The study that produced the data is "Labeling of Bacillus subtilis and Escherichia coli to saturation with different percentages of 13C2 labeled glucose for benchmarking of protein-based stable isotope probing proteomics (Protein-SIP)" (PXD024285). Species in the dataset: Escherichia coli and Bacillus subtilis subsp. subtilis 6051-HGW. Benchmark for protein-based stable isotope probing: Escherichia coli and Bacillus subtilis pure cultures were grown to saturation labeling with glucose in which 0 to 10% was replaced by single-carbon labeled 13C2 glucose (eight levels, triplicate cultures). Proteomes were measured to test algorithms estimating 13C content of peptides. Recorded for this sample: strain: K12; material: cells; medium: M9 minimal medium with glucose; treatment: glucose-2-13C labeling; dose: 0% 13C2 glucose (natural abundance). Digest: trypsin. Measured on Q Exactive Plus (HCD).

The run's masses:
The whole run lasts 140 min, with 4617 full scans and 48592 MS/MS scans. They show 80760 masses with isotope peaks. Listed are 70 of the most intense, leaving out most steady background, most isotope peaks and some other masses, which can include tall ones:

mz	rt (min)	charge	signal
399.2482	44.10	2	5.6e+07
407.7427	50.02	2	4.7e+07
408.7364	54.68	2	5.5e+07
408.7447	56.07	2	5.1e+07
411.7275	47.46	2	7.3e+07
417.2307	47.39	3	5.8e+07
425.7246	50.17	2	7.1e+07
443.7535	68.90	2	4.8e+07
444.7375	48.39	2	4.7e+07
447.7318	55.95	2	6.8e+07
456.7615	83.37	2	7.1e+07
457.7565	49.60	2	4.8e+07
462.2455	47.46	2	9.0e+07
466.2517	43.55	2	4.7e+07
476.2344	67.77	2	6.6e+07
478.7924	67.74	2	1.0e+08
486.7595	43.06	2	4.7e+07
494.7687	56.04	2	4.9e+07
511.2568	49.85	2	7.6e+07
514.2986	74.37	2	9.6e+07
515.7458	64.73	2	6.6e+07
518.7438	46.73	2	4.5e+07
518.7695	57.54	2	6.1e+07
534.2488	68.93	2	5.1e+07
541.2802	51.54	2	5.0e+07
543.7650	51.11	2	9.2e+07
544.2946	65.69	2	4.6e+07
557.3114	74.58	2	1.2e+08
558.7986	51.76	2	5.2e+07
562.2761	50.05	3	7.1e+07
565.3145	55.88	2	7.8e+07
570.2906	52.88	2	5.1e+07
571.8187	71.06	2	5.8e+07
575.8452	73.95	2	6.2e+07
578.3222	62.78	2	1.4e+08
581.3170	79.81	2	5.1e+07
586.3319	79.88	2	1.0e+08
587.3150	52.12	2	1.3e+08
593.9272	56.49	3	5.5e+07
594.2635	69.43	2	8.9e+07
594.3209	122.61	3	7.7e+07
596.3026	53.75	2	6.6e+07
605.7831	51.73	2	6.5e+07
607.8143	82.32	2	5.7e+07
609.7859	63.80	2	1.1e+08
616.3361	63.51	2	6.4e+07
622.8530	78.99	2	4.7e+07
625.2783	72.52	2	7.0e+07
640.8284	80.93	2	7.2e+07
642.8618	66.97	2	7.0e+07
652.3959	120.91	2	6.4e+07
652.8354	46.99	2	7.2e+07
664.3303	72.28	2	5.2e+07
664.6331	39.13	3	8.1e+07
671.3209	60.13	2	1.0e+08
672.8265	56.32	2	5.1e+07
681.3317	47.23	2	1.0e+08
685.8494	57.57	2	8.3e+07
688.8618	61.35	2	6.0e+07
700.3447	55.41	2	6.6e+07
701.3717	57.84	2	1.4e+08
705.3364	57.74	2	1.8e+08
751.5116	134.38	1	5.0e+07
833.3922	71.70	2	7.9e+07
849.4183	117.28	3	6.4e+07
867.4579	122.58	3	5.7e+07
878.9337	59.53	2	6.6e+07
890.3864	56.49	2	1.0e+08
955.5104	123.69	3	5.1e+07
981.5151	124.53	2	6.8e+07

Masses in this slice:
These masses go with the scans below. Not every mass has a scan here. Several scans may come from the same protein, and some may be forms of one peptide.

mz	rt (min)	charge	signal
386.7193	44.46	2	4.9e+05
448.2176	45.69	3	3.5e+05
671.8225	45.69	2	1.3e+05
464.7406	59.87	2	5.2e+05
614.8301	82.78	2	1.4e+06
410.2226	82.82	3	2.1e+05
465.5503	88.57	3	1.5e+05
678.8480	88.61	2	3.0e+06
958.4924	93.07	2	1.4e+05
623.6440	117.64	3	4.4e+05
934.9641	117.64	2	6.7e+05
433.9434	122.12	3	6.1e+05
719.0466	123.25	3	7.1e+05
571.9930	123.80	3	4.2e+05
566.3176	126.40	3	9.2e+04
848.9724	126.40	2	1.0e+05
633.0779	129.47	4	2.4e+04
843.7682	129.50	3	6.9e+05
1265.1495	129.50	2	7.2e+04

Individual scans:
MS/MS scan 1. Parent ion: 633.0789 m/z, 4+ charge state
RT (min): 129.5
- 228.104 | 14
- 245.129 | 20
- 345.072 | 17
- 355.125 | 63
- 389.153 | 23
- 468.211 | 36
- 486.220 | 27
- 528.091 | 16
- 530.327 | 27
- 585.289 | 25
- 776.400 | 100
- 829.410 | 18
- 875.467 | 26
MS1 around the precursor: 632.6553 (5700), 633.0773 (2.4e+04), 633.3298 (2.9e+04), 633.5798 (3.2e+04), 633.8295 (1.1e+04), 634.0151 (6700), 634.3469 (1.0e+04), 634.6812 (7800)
Assignment: EQDLVQPFVEGLADIVDMAAIQK
Probability correct: 0.60
Other candidates: something unlisted, probability 0.40
From: Phosphoglucomutase (pgm, P36938), if the peptide is right
What each peak is: int. PF = 245.13 | b3-H2O = 355.13 | b4-H2O = 468.21 | b4 = 486.22 | y5 = 530.33 | b5 = 585.29 | y7 = 776.40 | y8 = 875.47

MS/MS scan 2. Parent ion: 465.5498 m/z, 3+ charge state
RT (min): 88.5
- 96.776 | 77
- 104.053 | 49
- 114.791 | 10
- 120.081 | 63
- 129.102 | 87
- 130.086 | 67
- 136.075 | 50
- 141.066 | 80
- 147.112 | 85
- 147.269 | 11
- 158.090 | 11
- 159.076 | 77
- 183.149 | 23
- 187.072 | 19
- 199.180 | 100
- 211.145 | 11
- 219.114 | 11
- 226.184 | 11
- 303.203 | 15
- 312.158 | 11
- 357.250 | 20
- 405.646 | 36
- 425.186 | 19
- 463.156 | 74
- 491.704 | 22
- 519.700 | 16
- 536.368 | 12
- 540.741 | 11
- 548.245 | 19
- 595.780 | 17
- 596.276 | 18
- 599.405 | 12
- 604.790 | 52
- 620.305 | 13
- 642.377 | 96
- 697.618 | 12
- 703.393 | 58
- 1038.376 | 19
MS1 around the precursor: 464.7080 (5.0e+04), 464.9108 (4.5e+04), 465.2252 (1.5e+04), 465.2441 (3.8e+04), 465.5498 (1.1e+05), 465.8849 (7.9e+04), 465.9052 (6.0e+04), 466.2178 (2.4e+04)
Assignment: GEIIDEDDLPIK + a calcium ion in place of two protons (+37.947 Da) (site open)
Probability correct: 0.40
Other candidates: something unlisted, probability 0.60
From: Serine--tRNA ligase (serS, P0A8L3), if the peptide is right
What each peak is: y1-H2O = 129.10 | y1-NH3 = 130.09 | y1 = 147.11 | a2 = 159.08 | b2 = 187.07 | y3 = 357.25 | y8 2+ = 491.70 | y9 2+ = 548.25 | y10-H2O 2+ = 595.78 | y10-NH3 2+ = 596.28 | y10 2+ = 604.79 | b9 = 1038.38

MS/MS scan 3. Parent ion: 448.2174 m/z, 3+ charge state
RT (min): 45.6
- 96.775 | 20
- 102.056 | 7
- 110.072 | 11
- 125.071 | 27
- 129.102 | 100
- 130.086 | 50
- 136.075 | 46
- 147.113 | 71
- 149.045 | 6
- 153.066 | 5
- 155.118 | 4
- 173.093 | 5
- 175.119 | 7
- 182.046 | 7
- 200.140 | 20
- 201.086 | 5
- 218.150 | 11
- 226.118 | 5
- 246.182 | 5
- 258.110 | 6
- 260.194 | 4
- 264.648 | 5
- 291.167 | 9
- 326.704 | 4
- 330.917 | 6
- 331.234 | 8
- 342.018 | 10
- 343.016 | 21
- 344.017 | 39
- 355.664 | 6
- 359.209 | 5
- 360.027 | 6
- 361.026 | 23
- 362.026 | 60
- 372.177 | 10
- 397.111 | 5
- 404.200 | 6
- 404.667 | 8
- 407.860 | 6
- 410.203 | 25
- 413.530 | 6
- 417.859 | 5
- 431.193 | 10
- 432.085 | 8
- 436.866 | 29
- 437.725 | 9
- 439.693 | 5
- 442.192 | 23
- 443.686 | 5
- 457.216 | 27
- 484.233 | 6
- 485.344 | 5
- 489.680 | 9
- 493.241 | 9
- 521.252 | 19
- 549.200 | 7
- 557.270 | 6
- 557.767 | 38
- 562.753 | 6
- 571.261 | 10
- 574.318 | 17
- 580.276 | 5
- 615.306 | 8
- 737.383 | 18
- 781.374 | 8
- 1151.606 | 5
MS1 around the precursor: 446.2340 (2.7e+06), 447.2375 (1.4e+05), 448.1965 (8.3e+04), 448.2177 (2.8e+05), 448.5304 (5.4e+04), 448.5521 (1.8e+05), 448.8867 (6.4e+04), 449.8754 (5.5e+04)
Assignment: NPQEHYNELAK
Probability correct: 0.99
Other candidates: -
From: Phosphoglucomutase (pgm, P36938)
What each peak is: immonium E = 102.06 | immonium H = 110.07 | y1-H2O = 129.10 | y1-NH3 = 130.09 | immonium Y = 136.08 | y1 = 147.11 | y2-H2O = 200.14 | y2 = 218.15 | y3 = 331.23 | y10 3+ = 410.20 | y7 2+ = 437.73 | b7 2+ = 442.19 | y8-H2O 2+ = 493.24 | y9-H2O 2+ = 557.27 | y9-NH3 2+ = 557.77 | y5 = 574.32 | y6 = 737.38

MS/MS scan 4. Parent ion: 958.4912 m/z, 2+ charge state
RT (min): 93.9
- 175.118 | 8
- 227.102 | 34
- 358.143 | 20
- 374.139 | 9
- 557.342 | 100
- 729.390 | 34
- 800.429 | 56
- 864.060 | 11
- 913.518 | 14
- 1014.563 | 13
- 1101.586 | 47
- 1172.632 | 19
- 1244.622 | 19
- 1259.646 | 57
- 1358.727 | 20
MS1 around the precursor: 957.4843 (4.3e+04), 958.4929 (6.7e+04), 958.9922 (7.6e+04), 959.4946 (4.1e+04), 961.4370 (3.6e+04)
Assignment: LSPEMVSASTLAGDPITAR
Probability correct: 0.99
Other candidates: -
From: Phosphoglucomutase (pgm, P36938)
What each peak is: y1 = 175.12 | int. PE = 227.10 | int. PEM = 358.14 | y5 = 557.34 | y7 = 729.39 | y8 = 800.43 | y9 = 913.52 | y10 = 1014.56 | y11 = 1101.59 | y12 = 1172.63 | b13 = 1244.62 | y13 = 1259.65 | y14 = 1358.73

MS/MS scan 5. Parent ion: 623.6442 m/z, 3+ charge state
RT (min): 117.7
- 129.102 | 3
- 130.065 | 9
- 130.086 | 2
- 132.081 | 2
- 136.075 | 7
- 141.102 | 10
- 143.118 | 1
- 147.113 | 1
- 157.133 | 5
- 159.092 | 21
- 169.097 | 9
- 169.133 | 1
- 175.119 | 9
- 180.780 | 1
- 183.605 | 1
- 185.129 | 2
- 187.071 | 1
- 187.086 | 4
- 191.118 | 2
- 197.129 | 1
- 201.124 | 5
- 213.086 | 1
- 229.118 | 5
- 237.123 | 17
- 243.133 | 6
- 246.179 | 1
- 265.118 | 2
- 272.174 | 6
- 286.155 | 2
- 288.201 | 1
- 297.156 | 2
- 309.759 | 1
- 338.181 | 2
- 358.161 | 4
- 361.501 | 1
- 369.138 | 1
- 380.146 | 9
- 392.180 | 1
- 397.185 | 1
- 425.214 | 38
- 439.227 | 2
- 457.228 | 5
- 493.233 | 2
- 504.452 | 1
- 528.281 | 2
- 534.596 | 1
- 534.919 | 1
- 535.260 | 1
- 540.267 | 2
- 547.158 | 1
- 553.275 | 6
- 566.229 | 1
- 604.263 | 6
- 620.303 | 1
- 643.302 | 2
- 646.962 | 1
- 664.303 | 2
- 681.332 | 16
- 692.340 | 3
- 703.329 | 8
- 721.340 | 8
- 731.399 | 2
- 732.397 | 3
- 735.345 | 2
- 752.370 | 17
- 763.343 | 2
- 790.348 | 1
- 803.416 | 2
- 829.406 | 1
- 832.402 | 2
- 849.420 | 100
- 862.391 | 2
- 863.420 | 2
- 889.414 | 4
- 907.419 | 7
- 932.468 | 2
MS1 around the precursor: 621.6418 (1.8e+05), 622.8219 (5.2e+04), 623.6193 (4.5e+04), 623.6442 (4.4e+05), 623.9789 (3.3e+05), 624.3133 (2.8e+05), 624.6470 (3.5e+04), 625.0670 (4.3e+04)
Assignment: TYDLEVWIPAQNTYR
Probability correct: 0.99
Other candidates: -
From: Serine--tRNA ligase (serS, P0A8L3)
What each peak is: immonium Y = 136.08 | int. PA-CO = 141.10 | immonium W = 159.09 | int. PA = 169.10 | y1 = 175.12 | int. DL-CO = 201.12 | int. DL = 229.12 | a2 = 237.12 | int. LE = 243.13 | b2 = 265.12 | int. VW = 286.16 | int. PAQ = 297.16 | y2 = 338.18 | int. DLE = 358.16 | b3 = 380.15 | int. YDL = 392.18 | y7 2+ = 425.21 | y3 = 439.23 | int. DLEV = 457.23 | b4 = 493.23 | int. LEVW = 528.28 | y4-H2O = 535.26 | y4 = 553.28 | b5-H2O = 604.26 | y5-NH3 = 664.30 | y5 = 681.33 | b6-H2O = 703.33 | b6 = 721.34 | y6-NH3 = 735.35 | y6 = 752.37 | y7-NH3 = 832.40 | y7 = 849.42 | b7-H2O = 889.41 | b7 = 907.42

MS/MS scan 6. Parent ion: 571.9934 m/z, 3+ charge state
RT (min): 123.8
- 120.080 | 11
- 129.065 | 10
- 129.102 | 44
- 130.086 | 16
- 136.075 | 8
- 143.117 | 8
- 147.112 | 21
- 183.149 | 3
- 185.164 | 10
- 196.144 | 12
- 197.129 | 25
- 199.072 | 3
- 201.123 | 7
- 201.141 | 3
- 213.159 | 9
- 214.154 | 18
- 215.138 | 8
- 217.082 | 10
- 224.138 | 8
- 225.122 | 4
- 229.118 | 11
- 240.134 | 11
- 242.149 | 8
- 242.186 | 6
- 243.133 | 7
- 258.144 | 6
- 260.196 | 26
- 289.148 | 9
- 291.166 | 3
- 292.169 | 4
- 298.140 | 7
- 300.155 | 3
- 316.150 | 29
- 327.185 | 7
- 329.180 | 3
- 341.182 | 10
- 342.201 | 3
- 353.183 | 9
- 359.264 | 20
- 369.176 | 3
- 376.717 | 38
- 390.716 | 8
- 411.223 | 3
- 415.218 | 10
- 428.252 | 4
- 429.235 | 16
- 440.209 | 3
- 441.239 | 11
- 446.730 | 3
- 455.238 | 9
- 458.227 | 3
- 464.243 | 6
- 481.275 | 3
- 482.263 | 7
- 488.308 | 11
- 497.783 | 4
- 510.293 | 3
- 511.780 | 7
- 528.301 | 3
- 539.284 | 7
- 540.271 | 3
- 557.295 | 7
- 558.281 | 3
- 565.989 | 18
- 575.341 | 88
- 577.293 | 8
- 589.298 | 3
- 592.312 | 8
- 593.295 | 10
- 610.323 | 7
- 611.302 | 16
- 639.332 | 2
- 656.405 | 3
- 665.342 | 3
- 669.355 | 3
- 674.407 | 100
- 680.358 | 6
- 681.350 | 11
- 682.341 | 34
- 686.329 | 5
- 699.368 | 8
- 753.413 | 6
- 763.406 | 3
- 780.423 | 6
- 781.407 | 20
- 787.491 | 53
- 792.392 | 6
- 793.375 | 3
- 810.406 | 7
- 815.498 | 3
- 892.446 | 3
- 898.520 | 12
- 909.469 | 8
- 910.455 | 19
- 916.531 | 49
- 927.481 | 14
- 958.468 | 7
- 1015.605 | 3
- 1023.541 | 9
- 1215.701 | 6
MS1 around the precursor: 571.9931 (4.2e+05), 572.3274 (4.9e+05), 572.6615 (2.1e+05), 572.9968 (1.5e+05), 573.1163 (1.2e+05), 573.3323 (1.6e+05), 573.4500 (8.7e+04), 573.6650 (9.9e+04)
Assignment: QIEKEAVEIVSEVLK
Probability correct: 0.99
Other candidates: -
From: Phosphoglucomutase (pgm, P36938)
What each peak is: y1-H2O = 129.10 | y1-NH3 = 130.09 | y1 = 147.11 | int. IV-CO = 185.16 | int. SE-H2O = 199.07 | int. VE-CO = 201.12 | int. IV = 213.16 | a2 = 214.15 | int. IE-CO = 215.14 | int. SE = 217.08 | b2-H2O = 224.14 | b2-NH3 = 225.12 | int. VE = 229.12 | int. EK-H2O = 240.13 | b2 = 242.15 | y2-H2O = 242.19 | int. IE = 243.13 | int. EK = 258.14 | y2 = 260.20 | int. VSE-H2O = 298.14 | int. EAV = 300.16 | int. VSE = 316.15 | int. KEA = 329.18 | b6-H2O 2+ = 341.18 | int. VEI = 342.20 | b3-H2O = 353.18 | y3 = 359.26 | b7-H2O 2+ = 390.72 | int. VSEV = 415.22 | int. KEAV = 428.25 | int. EIVS = 429.24 | b8-H2O 2+ = 455.24 | int. EKEA = 458.23 | b8 2+ = 464.24 | b4-H2O = 481.28 | b4-NH3 = 482.26 | y4 = 488.31 | b9-H2O 2+ = 511.78 | precursor-H2O 3+ = 565.99 | y5 = 575.34 | b5-H2O = 610.32 | b5-NH3 = 611.30 | y6-H2O = 656.41 | b12-H2O 2+ = 669.36 | y6 = 674.41 | b6-H2O = 681.35 | b6-NH3 = 682.34 | b6 = 699.37 | b7-H2O = 780.42 | b7-NH3 = 781.41 | y7 = 787.49 | y8-H2O = 898.52 | b8-H2O = 909.47 | b8-NH3 = 910.46 | y8 = 916.53 | b8 = 927.48 | y9 = 1015.61 | b9-NH3 = 1023.54

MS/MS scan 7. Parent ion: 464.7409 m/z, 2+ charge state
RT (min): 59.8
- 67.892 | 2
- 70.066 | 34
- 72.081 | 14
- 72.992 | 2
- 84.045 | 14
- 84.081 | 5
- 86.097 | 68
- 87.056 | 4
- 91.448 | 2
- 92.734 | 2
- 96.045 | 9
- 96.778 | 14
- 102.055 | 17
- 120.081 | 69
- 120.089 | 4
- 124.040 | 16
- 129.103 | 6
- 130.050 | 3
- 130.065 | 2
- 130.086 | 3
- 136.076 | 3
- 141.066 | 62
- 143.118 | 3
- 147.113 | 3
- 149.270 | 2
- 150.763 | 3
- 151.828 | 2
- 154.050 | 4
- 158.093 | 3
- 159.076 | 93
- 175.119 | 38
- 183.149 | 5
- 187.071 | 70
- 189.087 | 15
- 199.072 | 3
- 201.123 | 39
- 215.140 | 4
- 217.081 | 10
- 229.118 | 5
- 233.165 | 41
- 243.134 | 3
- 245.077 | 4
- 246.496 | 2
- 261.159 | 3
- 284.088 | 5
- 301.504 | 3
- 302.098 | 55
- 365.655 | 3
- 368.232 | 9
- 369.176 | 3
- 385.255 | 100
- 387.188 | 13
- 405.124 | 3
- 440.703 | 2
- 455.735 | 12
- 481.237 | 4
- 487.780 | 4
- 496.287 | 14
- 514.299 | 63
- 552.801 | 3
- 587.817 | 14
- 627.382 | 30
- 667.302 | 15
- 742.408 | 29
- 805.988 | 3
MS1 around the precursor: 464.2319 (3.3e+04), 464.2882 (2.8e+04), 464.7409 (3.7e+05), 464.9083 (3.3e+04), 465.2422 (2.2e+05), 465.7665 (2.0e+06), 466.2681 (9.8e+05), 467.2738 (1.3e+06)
Assignment: GEDIEPLR
Probability correct: 0.99
Other candidates: -
From: Serine--tRNA ligase (serS, P0A8L3)
What each peak is: immonium P = 70.07 | immonium E-H2O = 84.05 | immonium L/I = 86.10 | immonium E = 102.06 | y1-NH3 = 158.09 | a2 = 159.08 | y1 = 175.12 | b2 = 187.07 | int. DI-CO = 201.12 | int. IE-CO = 215.14 | int. ED-CO = 217.08 | int. DI = 229.12 | int. IE = 243.13 | int. ED = 245.08 | b3-H2O = 284.09 | b3 = 302.10 | y3-NH3 = 368.23 | y3 = 385.26 | precursor-H2O 2+ = 455.74 | y4-H2O = 496.29 | y4 = 514.30 | y5 = 627.38 | y6 = 742.41

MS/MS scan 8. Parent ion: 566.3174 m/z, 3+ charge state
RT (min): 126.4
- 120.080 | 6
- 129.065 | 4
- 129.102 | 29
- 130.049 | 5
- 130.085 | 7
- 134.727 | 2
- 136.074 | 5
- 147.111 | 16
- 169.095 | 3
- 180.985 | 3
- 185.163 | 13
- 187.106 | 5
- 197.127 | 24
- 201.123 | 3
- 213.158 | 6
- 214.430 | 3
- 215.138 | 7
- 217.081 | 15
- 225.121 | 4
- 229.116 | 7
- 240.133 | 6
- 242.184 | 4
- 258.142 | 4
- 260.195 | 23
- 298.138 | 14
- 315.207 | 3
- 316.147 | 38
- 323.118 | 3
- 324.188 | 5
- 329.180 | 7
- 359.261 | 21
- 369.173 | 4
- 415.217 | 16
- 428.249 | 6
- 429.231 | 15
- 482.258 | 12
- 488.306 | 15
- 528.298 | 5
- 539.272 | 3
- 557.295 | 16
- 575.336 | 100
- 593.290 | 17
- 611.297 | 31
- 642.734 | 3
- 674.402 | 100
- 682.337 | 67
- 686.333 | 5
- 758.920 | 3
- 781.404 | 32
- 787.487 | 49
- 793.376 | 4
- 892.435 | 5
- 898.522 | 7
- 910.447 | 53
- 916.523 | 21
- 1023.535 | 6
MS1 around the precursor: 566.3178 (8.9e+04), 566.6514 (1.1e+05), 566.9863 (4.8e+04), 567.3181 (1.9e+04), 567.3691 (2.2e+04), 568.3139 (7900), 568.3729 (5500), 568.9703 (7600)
Against scan 6, the neutral mass is about 17.03 Da lighter. The peaks in common include scan 6's y1, y2, y3, y4, y5, y6, y7 and y8. Moved by the same mass: scan 6's b2 to 225.12, b6 to 682.34, b8 to 910.45.
Assignment: (pyro)-QIEKEAVEIVSEVLK
Probability correct: 0.99
Other candidates: -
From: Phosphoglucomutase (pgm, P36938)
What each peak is: y1-H2O = 129.10 | y1-NH3 = 130.09 | y1 = 147.11 | int. VS-H2O = 169.10 | int. IV-CO = 185.16 | int. VS = 187.11 | a2 = 197.13 | int. VE-CO = 201.12 | int. IV = 213.16 | int. SE = 217.08 | b2 = 225.12 | int. VE = 229.12 | int. EK-H2O = 240.13 | y2-H2O = 242.18 | int. EK = 258.14 | y2 = 260.20 | int. VSE-H2O = 298.14 | int. VSE = 316.15 | int. KEA = 329.18 | y3 = 359.26 | int. VSEV = 415.22 | int. KEAV = 428.25 | int. EIVS = 429.23 | b4 = 482.26 | y4 = 488.31 | y5 = 575.34 | b5-H2O = 593.29 | b5 = 611.30 | y6 = 674.40 | b6 = 682.34 | b7 = 781.40 | y7 = 787.49 | b8-H2O = 892.44 | y8-H2O = 898.52 | b8 = 910.45 | y8 = 916.52 | b9 = 1023.54

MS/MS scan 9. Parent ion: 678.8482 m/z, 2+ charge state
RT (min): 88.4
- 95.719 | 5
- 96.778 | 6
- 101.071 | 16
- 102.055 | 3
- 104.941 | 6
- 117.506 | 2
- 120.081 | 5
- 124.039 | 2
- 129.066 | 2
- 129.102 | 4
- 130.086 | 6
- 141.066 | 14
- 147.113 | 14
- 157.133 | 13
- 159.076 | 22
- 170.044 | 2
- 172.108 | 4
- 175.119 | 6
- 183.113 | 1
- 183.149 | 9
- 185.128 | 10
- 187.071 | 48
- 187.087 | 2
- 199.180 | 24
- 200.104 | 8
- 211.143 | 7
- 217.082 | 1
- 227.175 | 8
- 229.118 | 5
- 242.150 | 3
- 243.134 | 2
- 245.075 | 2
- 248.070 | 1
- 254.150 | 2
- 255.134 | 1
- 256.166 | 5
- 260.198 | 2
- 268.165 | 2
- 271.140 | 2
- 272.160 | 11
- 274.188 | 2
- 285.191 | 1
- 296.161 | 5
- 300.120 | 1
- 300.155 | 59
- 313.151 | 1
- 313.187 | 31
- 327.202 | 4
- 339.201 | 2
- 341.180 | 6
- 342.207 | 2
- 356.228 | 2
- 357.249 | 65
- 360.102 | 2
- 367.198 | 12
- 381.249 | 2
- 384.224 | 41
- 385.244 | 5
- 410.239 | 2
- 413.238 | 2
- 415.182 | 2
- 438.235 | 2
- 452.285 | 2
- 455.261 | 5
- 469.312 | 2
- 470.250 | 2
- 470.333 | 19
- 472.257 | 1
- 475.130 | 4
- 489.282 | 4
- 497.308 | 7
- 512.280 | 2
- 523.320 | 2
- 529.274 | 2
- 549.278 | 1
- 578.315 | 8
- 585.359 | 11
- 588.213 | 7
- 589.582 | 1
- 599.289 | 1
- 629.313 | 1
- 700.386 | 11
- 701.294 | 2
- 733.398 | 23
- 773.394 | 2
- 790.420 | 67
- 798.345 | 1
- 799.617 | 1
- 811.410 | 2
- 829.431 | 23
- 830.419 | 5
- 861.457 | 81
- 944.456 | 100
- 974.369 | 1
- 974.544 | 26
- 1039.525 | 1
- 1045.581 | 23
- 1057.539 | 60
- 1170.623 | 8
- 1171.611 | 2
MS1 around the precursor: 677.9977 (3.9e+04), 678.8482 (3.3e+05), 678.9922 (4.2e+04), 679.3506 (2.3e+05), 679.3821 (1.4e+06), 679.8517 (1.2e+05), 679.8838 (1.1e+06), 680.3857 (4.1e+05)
Assignment: GEIIDEDDLPIK
Probability correct: 0.99
Other candidates: -
From: Serine--tRNA ligase (serS, P0A8L3)
What each peak is: immonium E = 102.06 | y1-H2O = 129.10 | y1-NH3 = 130.09 | y1 = 147.11 | a2 = 159.08 | int. LP-CO = 183.15 | b2 = 187.07 | int. II-CO = 199.18 | int. LP = 211.14 | int. DE-CO = 217.08 | int. II = 227.18 | int. ID = 229.12 | int. EI = 243.13 | int. DE = 245.08 | y2 = 260.20 | a3 = 272.16 | b3 = 300.16 | y3 = 357.25 | int. DED = 360.10 | a4 = 385.24 | b4 = 413.24 | y4 = 470.33 | int. DEDD = 475.13 | y9 2+ = 529.27 | y5 = 585.36 | y6 = 700.39 | y7 = 829.43 | y8 = 944.46 | y9-H2O = 1039.53 | y9 = 1057.54 | y10 = 1170.62
Another precursor seems to contribute: ALQAIAGPFSQVR, charge 2, m/z 679.38; its peaks: y1 = 175.12 | b2 = 185.13 | y2 = 274.19 | b3 = 313.19 | b4 = 384.22 | b5 = 497.31 | y6 = 733.40 | y7 = 790.42 | y8 = 861.46 | y9 = 974.54 | y10 = 1045.58

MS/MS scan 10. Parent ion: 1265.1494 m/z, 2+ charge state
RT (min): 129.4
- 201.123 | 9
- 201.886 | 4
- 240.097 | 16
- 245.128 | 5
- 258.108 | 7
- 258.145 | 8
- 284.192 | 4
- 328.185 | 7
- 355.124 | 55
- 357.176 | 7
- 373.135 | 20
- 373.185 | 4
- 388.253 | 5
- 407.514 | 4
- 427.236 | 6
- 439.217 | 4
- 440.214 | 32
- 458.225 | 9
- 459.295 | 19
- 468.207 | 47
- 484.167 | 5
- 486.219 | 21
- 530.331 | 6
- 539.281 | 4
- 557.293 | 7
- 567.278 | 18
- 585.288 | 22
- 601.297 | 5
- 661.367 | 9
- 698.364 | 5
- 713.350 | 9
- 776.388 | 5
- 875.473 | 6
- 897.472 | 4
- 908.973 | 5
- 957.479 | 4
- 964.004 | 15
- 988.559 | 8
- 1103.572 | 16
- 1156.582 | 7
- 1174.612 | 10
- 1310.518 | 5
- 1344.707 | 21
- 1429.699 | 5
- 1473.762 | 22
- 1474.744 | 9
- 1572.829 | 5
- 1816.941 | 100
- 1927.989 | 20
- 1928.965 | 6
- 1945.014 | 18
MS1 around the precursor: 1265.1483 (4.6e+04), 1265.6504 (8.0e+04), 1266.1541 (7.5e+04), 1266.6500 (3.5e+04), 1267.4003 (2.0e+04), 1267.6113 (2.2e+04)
Assignment: EQDLVQPFVEGLADIVDMAAIQK
Probability correct: 0.99
Other candidates: -
From: Phosphoglucomutase (pgm, P36938)
What each peak is: b2-H2O = 240.10 | int. PF = 245.13 | b2 = 258.11 | y2-NH3 = 258.15 | int. DLV = 328.19 | b3-H2O = 355.12 | int. QDL = 357.18 | b3 = 373.14 | int. QPF = 373.19 | y3 = 388.25 | a4 = 458.23 | y4 = 459.30 | b4-H2O = 468.21 | b4 = 486.22 | y5 = 530.33 | a5 = 557.29 | b5-H2O = 567.28 | b5 = 585.29 | y6 = 661.37 | b6 = 713.35 | y7 = 776.39 | y8 = 875.47 | y17 2+ = 908.97 | b8 = 957.48 | y18-H2O 2+ = 964.00 | y9 = 988.56 | y10 = 1103.57 | y11-H2O = 1156.58 | y11 = 1174.61 | y13 = 1344.71 | y14 = 1473.76 | y15 = 1572.83 | y17 = 1816.94 | y18-NH3 = 1927.99 | y18 = 1945.01

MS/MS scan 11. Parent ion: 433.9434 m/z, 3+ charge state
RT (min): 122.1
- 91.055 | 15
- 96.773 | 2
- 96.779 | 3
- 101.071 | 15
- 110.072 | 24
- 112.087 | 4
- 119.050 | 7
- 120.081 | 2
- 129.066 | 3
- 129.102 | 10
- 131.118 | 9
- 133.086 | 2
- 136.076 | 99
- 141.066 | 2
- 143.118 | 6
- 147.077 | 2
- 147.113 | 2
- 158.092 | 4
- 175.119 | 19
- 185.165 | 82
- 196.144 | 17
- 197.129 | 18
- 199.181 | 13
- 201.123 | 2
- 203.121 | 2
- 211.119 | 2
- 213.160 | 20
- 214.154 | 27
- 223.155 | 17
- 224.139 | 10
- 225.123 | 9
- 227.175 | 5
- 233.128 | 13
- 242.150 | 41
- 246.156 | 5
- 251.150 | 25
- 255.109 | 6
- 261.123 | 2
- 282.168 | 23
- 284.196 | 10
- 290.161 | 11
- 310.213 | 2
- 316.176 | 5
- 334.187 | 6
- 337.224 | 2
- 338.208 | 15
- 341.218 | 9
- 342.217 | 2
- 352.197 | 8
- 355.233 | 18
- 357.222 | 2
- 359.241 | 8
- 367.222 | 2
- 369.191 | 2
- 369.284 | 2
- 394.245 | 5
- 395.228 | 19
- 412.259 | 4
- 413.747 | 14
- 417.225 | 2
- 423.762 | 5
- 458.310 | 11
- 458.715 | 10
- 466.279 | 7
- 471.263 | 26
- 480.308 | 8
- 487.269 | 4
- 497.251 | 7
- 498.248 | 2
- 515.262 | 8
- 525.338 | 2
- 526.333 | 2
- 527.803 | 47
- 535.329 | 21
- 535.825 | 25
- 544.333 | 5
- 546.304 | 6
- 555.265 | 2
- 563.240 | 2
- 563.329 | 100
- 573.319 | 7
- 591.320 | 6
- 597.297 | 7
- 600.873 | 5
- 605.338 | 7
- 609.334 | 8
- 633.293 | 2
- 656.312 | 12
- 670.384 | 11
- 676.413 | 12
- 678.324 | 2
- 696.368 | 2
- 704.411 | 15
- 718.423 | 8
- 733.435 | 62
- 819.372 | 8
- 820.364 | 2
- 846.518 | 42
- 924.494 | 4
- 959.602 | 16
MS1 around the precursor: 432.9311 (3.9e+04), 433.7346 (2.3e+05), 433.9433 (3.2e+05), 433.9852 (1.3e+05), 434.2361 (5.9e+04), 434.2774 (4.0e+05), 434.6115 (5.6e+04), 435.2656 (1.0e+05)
Assignment: VLQLLGLPYRK
Probability correct: 0.99
Other candidates: -
From: Serine--tRNA ligase (serS, P0A8L3)
What each peak is: immonium Q = 101.07 | immonium R-NH3 = 112.09 | y1-H2O = 129.10 | immonium Y = 136.08 | y1 = 147.11 | a2 = 185.17 | int. LL-CO = 199.18 | b2 = 213.16 | int. LQ-CO = 214.15 | int. LL = 227.18 | int. PY-CO = 233.13 | int. LQ = 242.15 | int. PY = 261.12 | y4 2+ = 282.17 | int. LLG = 284.20 | b3 = 341.22 | int. LQL = 355.23 | y6 2+ = 367.22 | int. PYR = 417.23 | y7 2+ = 423.76 | y3 = 466.28 | y8 2+ = 480.31 | y9-NH3 2+ = 535.83 | y9 2+ = 544.33 | y4-NH3 = 546.30 | y4 = 563.33 | y10 2+ = 600.87 | y5 = 676.41 | y6 = 733.44 | y7 = 846.52 | y8 = 959.60

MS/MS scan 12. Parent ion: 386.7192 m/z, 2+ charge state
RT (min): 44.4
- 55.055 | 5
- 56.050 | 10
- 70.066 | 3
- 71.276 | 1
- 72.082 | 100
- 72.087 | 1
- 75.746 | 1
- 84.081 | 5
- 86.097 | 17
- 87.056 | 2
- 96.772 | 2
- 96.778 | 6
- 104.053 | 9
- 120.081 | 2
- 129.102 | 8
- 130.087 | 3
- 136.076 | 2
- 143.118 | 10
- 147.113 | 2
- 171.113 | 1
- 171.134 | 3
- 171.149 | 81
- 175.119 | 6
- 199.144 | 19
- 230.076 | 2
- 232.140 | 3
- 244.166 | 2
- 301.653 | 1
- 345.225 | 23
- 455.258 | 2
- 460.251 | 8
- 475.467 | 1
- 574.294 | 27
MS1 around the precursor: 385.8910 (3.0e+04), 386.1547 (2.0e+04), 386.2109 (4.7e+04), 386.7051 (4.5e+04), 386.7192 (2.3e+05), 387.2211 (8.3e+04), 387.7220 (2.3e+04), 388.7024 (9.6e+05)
Assignment: VVNDLGR
Probability correct: 0.99
Other candidates: -
From: Phosphoglucomutase (pgm, P36938)
What each peak is: immonium V = 72.08 | immonium L/I = 86.10 | immonium N = 87.06 | int. LG-CO = 143.12 | int. LG = 171.11 | a2 = 171.15 | y1 = 175.12 | b2 = 199.14 | int. ND = 230.08 | y2 = 232.14 | y3 = 345.23 | y4 = 460.25 | y5 = 574.29

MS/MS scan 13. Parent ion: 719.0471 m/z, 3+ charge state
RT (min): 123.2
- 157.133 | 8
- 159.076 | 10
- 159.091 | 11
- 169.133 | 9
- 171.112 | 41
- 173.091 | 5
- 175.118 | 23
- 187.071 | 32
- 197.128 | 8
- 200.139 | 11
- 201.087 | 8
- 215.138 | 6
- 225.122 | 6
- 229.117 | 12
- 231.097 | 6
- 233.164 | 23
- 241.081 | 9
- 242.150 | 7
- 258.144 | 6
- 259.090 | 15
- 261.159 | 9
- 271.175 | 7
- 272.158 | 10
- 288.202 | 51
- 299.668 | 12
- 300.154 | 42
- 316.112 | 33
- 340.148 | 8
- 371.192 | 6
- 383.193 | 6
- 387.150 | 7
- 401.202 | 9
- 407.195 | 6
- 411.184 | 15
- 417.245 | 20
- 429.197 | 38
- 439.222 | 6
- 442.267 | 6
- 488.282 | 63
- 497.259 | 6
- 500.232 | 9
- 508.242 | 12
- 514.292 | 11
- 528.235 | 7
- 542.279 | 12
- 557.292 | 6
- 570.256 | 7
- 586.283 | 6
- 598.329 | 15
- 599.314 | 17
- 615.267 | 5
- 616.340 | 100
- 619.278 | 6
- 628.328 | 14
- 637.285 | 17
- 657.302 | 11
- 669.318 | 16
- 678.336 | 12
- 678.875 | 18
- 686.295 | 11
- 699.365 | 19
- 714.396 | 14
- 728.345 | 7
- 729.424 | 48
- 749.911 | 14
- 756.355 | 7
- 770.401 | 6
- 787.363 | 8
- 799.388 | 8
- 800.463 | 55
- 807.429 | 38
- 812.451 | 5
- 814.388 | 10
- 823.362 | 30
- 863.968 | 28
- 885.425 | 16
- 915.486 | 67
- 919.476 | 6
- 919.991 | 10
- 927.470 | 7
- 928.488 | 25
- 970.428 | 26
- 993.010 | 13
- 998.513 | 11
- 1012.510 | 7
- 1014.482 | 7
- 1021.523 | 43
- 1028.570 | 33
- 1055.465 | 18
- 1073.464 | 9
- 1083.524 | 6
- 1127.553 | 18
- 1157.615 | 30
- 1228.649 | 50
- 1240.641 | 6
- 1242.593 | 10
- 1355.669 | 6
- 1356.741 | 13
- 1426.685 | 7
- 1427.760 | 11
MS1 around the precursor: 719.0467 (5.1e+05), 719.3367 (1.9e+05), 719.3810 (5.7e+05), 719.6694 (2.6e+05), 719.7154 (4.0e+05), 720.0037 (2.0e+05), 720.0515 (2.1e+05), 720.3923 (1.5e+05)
Assignment: LGEELDAAKAELDALQAEIR
Probability correct: 0.99
Other candidates: -
From: Serine--tRNA ligase (serS, P0A8L3)
What each peak is: int. GE-CO = 159.08 | b2 = 171.11 | int. AE-CO = 173.09 | y1 = 175.12 | int. GE = 187.07 | int. AK = 200.14 | int. AE = 201.09 | int. LD = 229.12 | int. EE-CO = 231.10 | int. EE-H2O = 241.08 | int. LQ = 242.15 | int. EE = 259.09 | y2-NH3 = 271.18 | a3 = 272.16 | y2 = 288.20 | y5-H2O 2+ = 299.67 | b3 = 300.15 | int. GEE = 316.11 | int. LDAA = 371.19 | a4 = 401.20 | b4-H2O = 411.18 | y3 = 417.25 | b4 = 429.20 | int. KAEL = 442.27 | y4 = 488.28 | b5 = 542.28 | y5-H2O = 598.33 | y5-NH3 = 599.31 | y5 = 616.34 | b6 = 657.30 | b13 2+ = 678.34 | y12 2+ = 678.88 | y13 2+ = 714.40 | b7 = 728.35 | y6 = 729.42 | y14 2+ = 749.91 | b15 2+ = 770.40 | b8 = 799.39 | y7 = 800.46 | y15 2+ = 807.43 | y16 2+ = 863.97 | y8 = 915.49 | y17-H2O 2+ = 919.48 | b9 = 927.47 | y17 2+ = 928.49 | y18 2+ = 993.01 | b10 = 998.51 | y19-H2O 2+ = 1012.51 | y19 2+ = 1021.52 | y9 = 1028.57 | b11 = 1127.55 | y10 = 1157.62 | y11 = 1228.65 | b12 = 1240.64 | b13 = 1355.67 | y12 = 1356.74

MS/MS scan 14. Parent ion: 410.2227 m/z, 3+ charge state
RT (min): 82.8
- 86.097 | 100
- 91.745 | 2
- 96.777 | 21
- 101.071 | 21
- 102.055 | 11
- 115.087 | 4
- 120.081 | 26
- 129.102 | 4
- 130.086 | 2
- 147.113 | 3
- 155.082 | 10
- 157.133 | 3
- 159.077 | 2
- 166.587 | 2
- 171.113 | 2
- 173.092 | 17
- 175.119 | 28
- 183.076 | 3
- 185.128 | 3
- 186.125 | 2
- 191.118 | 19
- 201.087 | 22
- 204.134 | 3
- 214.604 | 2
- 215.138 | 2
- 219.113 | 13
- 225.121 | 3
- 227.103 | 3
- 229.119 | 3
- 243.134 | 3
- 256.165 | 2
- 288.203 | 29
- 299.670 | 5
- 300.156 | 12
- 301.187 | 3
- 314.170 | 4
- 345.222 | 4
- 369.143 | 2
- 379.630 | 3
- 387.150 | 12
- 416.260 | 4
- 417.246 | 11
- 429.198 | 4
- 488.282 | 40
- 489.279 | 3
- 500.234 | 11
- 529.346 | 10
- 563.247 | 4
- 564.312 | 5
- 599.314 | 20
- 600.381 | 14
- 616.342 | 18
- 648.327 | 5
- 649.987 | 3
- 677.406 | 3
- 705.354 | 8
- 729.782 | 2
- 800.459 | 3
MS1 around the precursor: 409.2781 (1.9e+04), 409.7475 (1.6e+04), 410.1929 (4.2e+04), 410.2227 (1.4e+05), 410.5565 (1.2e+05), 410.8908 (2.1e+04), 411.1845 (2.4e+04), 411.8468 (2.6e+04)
Relative to scan 13, this peptide measures about 926.47 Da lighter. The peaks in common include scan 13's y1, y2, y3, y4, y5 and y7. Moved by the same mass: that scan's b12 to 314.17 (b3 here), b13 to 429.20 (b4 here).
Assignment: AELDALQAEIR
Probability correct: 0.99
Other candidates: -
From: Serine--tRNA ligase (serS, P0A8L3)
What each peak is: immonium L/I = 86.10 | immonium Q = 101.07 | immonium E = 102.06 | int. AL-CO = 157.13 | a2 = 173.09 | y1 = 175.12 | b2-H2O = 183.08 | int. AL = 185.13 | b2 = 201.09 | int. EL-CO = 215.14 | int. LD = 229.12 | int. EL = 243.13 | y2 = 288.20 | y5-H2O 2+ = 299.67 | int. LDA = 300.16 | b3 = 314.17 | y3 = 417.25 | b4 = 429.20 | y4 = 488.28 | b5 = 500.23 | y5-NH3 = 599.31 | y5 = 616.34 | y7 = 800.46

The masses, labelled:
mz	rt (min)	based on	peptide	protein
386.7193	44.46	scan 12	VVNDLGR	pgm
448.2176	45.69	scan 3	NPQEHYNELAK	pgm
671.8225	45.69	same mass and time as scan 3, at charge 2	NPQEHYNELAK	pgm
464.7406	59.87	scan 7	GEDIEPLR	serS
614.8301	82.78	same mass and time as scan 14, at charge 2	AELDALQAEIR	serS
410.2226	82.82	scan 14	AELDALQAEIR	serS
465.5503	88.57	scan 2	GEIIDEDDLPIK plus a calcium ion in place of two protons (+37.947 Da), site not determined (only a guess)	serS, if the peptide is right
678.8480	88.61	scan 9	GEIIDEDDLPIK	serS
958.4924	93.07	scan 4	LSPEMVSASTLAGDPITAR	pgm
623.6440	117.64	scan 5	TYDLEVWIPAQNTYR	serS
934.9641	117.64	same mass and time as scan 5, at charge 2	TYDLEVWIPAQNTYR	serS
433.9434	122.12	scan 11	VLQLLGLPYRK	serS
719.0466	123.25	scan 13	LGEELDAAKAELDALQAEIR	serS
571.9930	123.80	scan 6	QIEKEAVEIVSEVLK	pgm
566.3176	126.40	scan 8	(pyro)-QIEKEAVEIVSEVLK	pgm
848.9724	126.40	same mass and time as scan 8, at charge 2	(pyro)-QIEKEAVEIVSEVLK	pgm
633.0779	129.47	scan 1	EQDLVQPFVEGLADIVDMAAIQK (uncertain)	pgm, if the peptide is right
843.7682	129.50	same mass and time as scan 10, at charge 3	EQDLVQPFVEGLADIVDMAAIQK	pgm
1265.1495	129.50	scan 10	EQDLVQPFVEGLADIVDMAAIQK	pgm

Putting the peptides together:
- Scans 3, 4, 6, 8, 10 and 12: 5 peptides of Phosphoglucomutase (pgm, P36938). These scans cover residues 204-226, 358-364, 428-438, 463-481 and 530-544 of its 546 residues. Scan 1 may belong here too.
- Scans 5, 7, 9, 11, 13 and 14: 6 peptides of Serine--tRNA ligase (serS, P0A8L3). These scans cover residues 65-72, 78-97, 248-259, 315-325 and 340-354 of its 430 residues. Scan 2 may belong here too.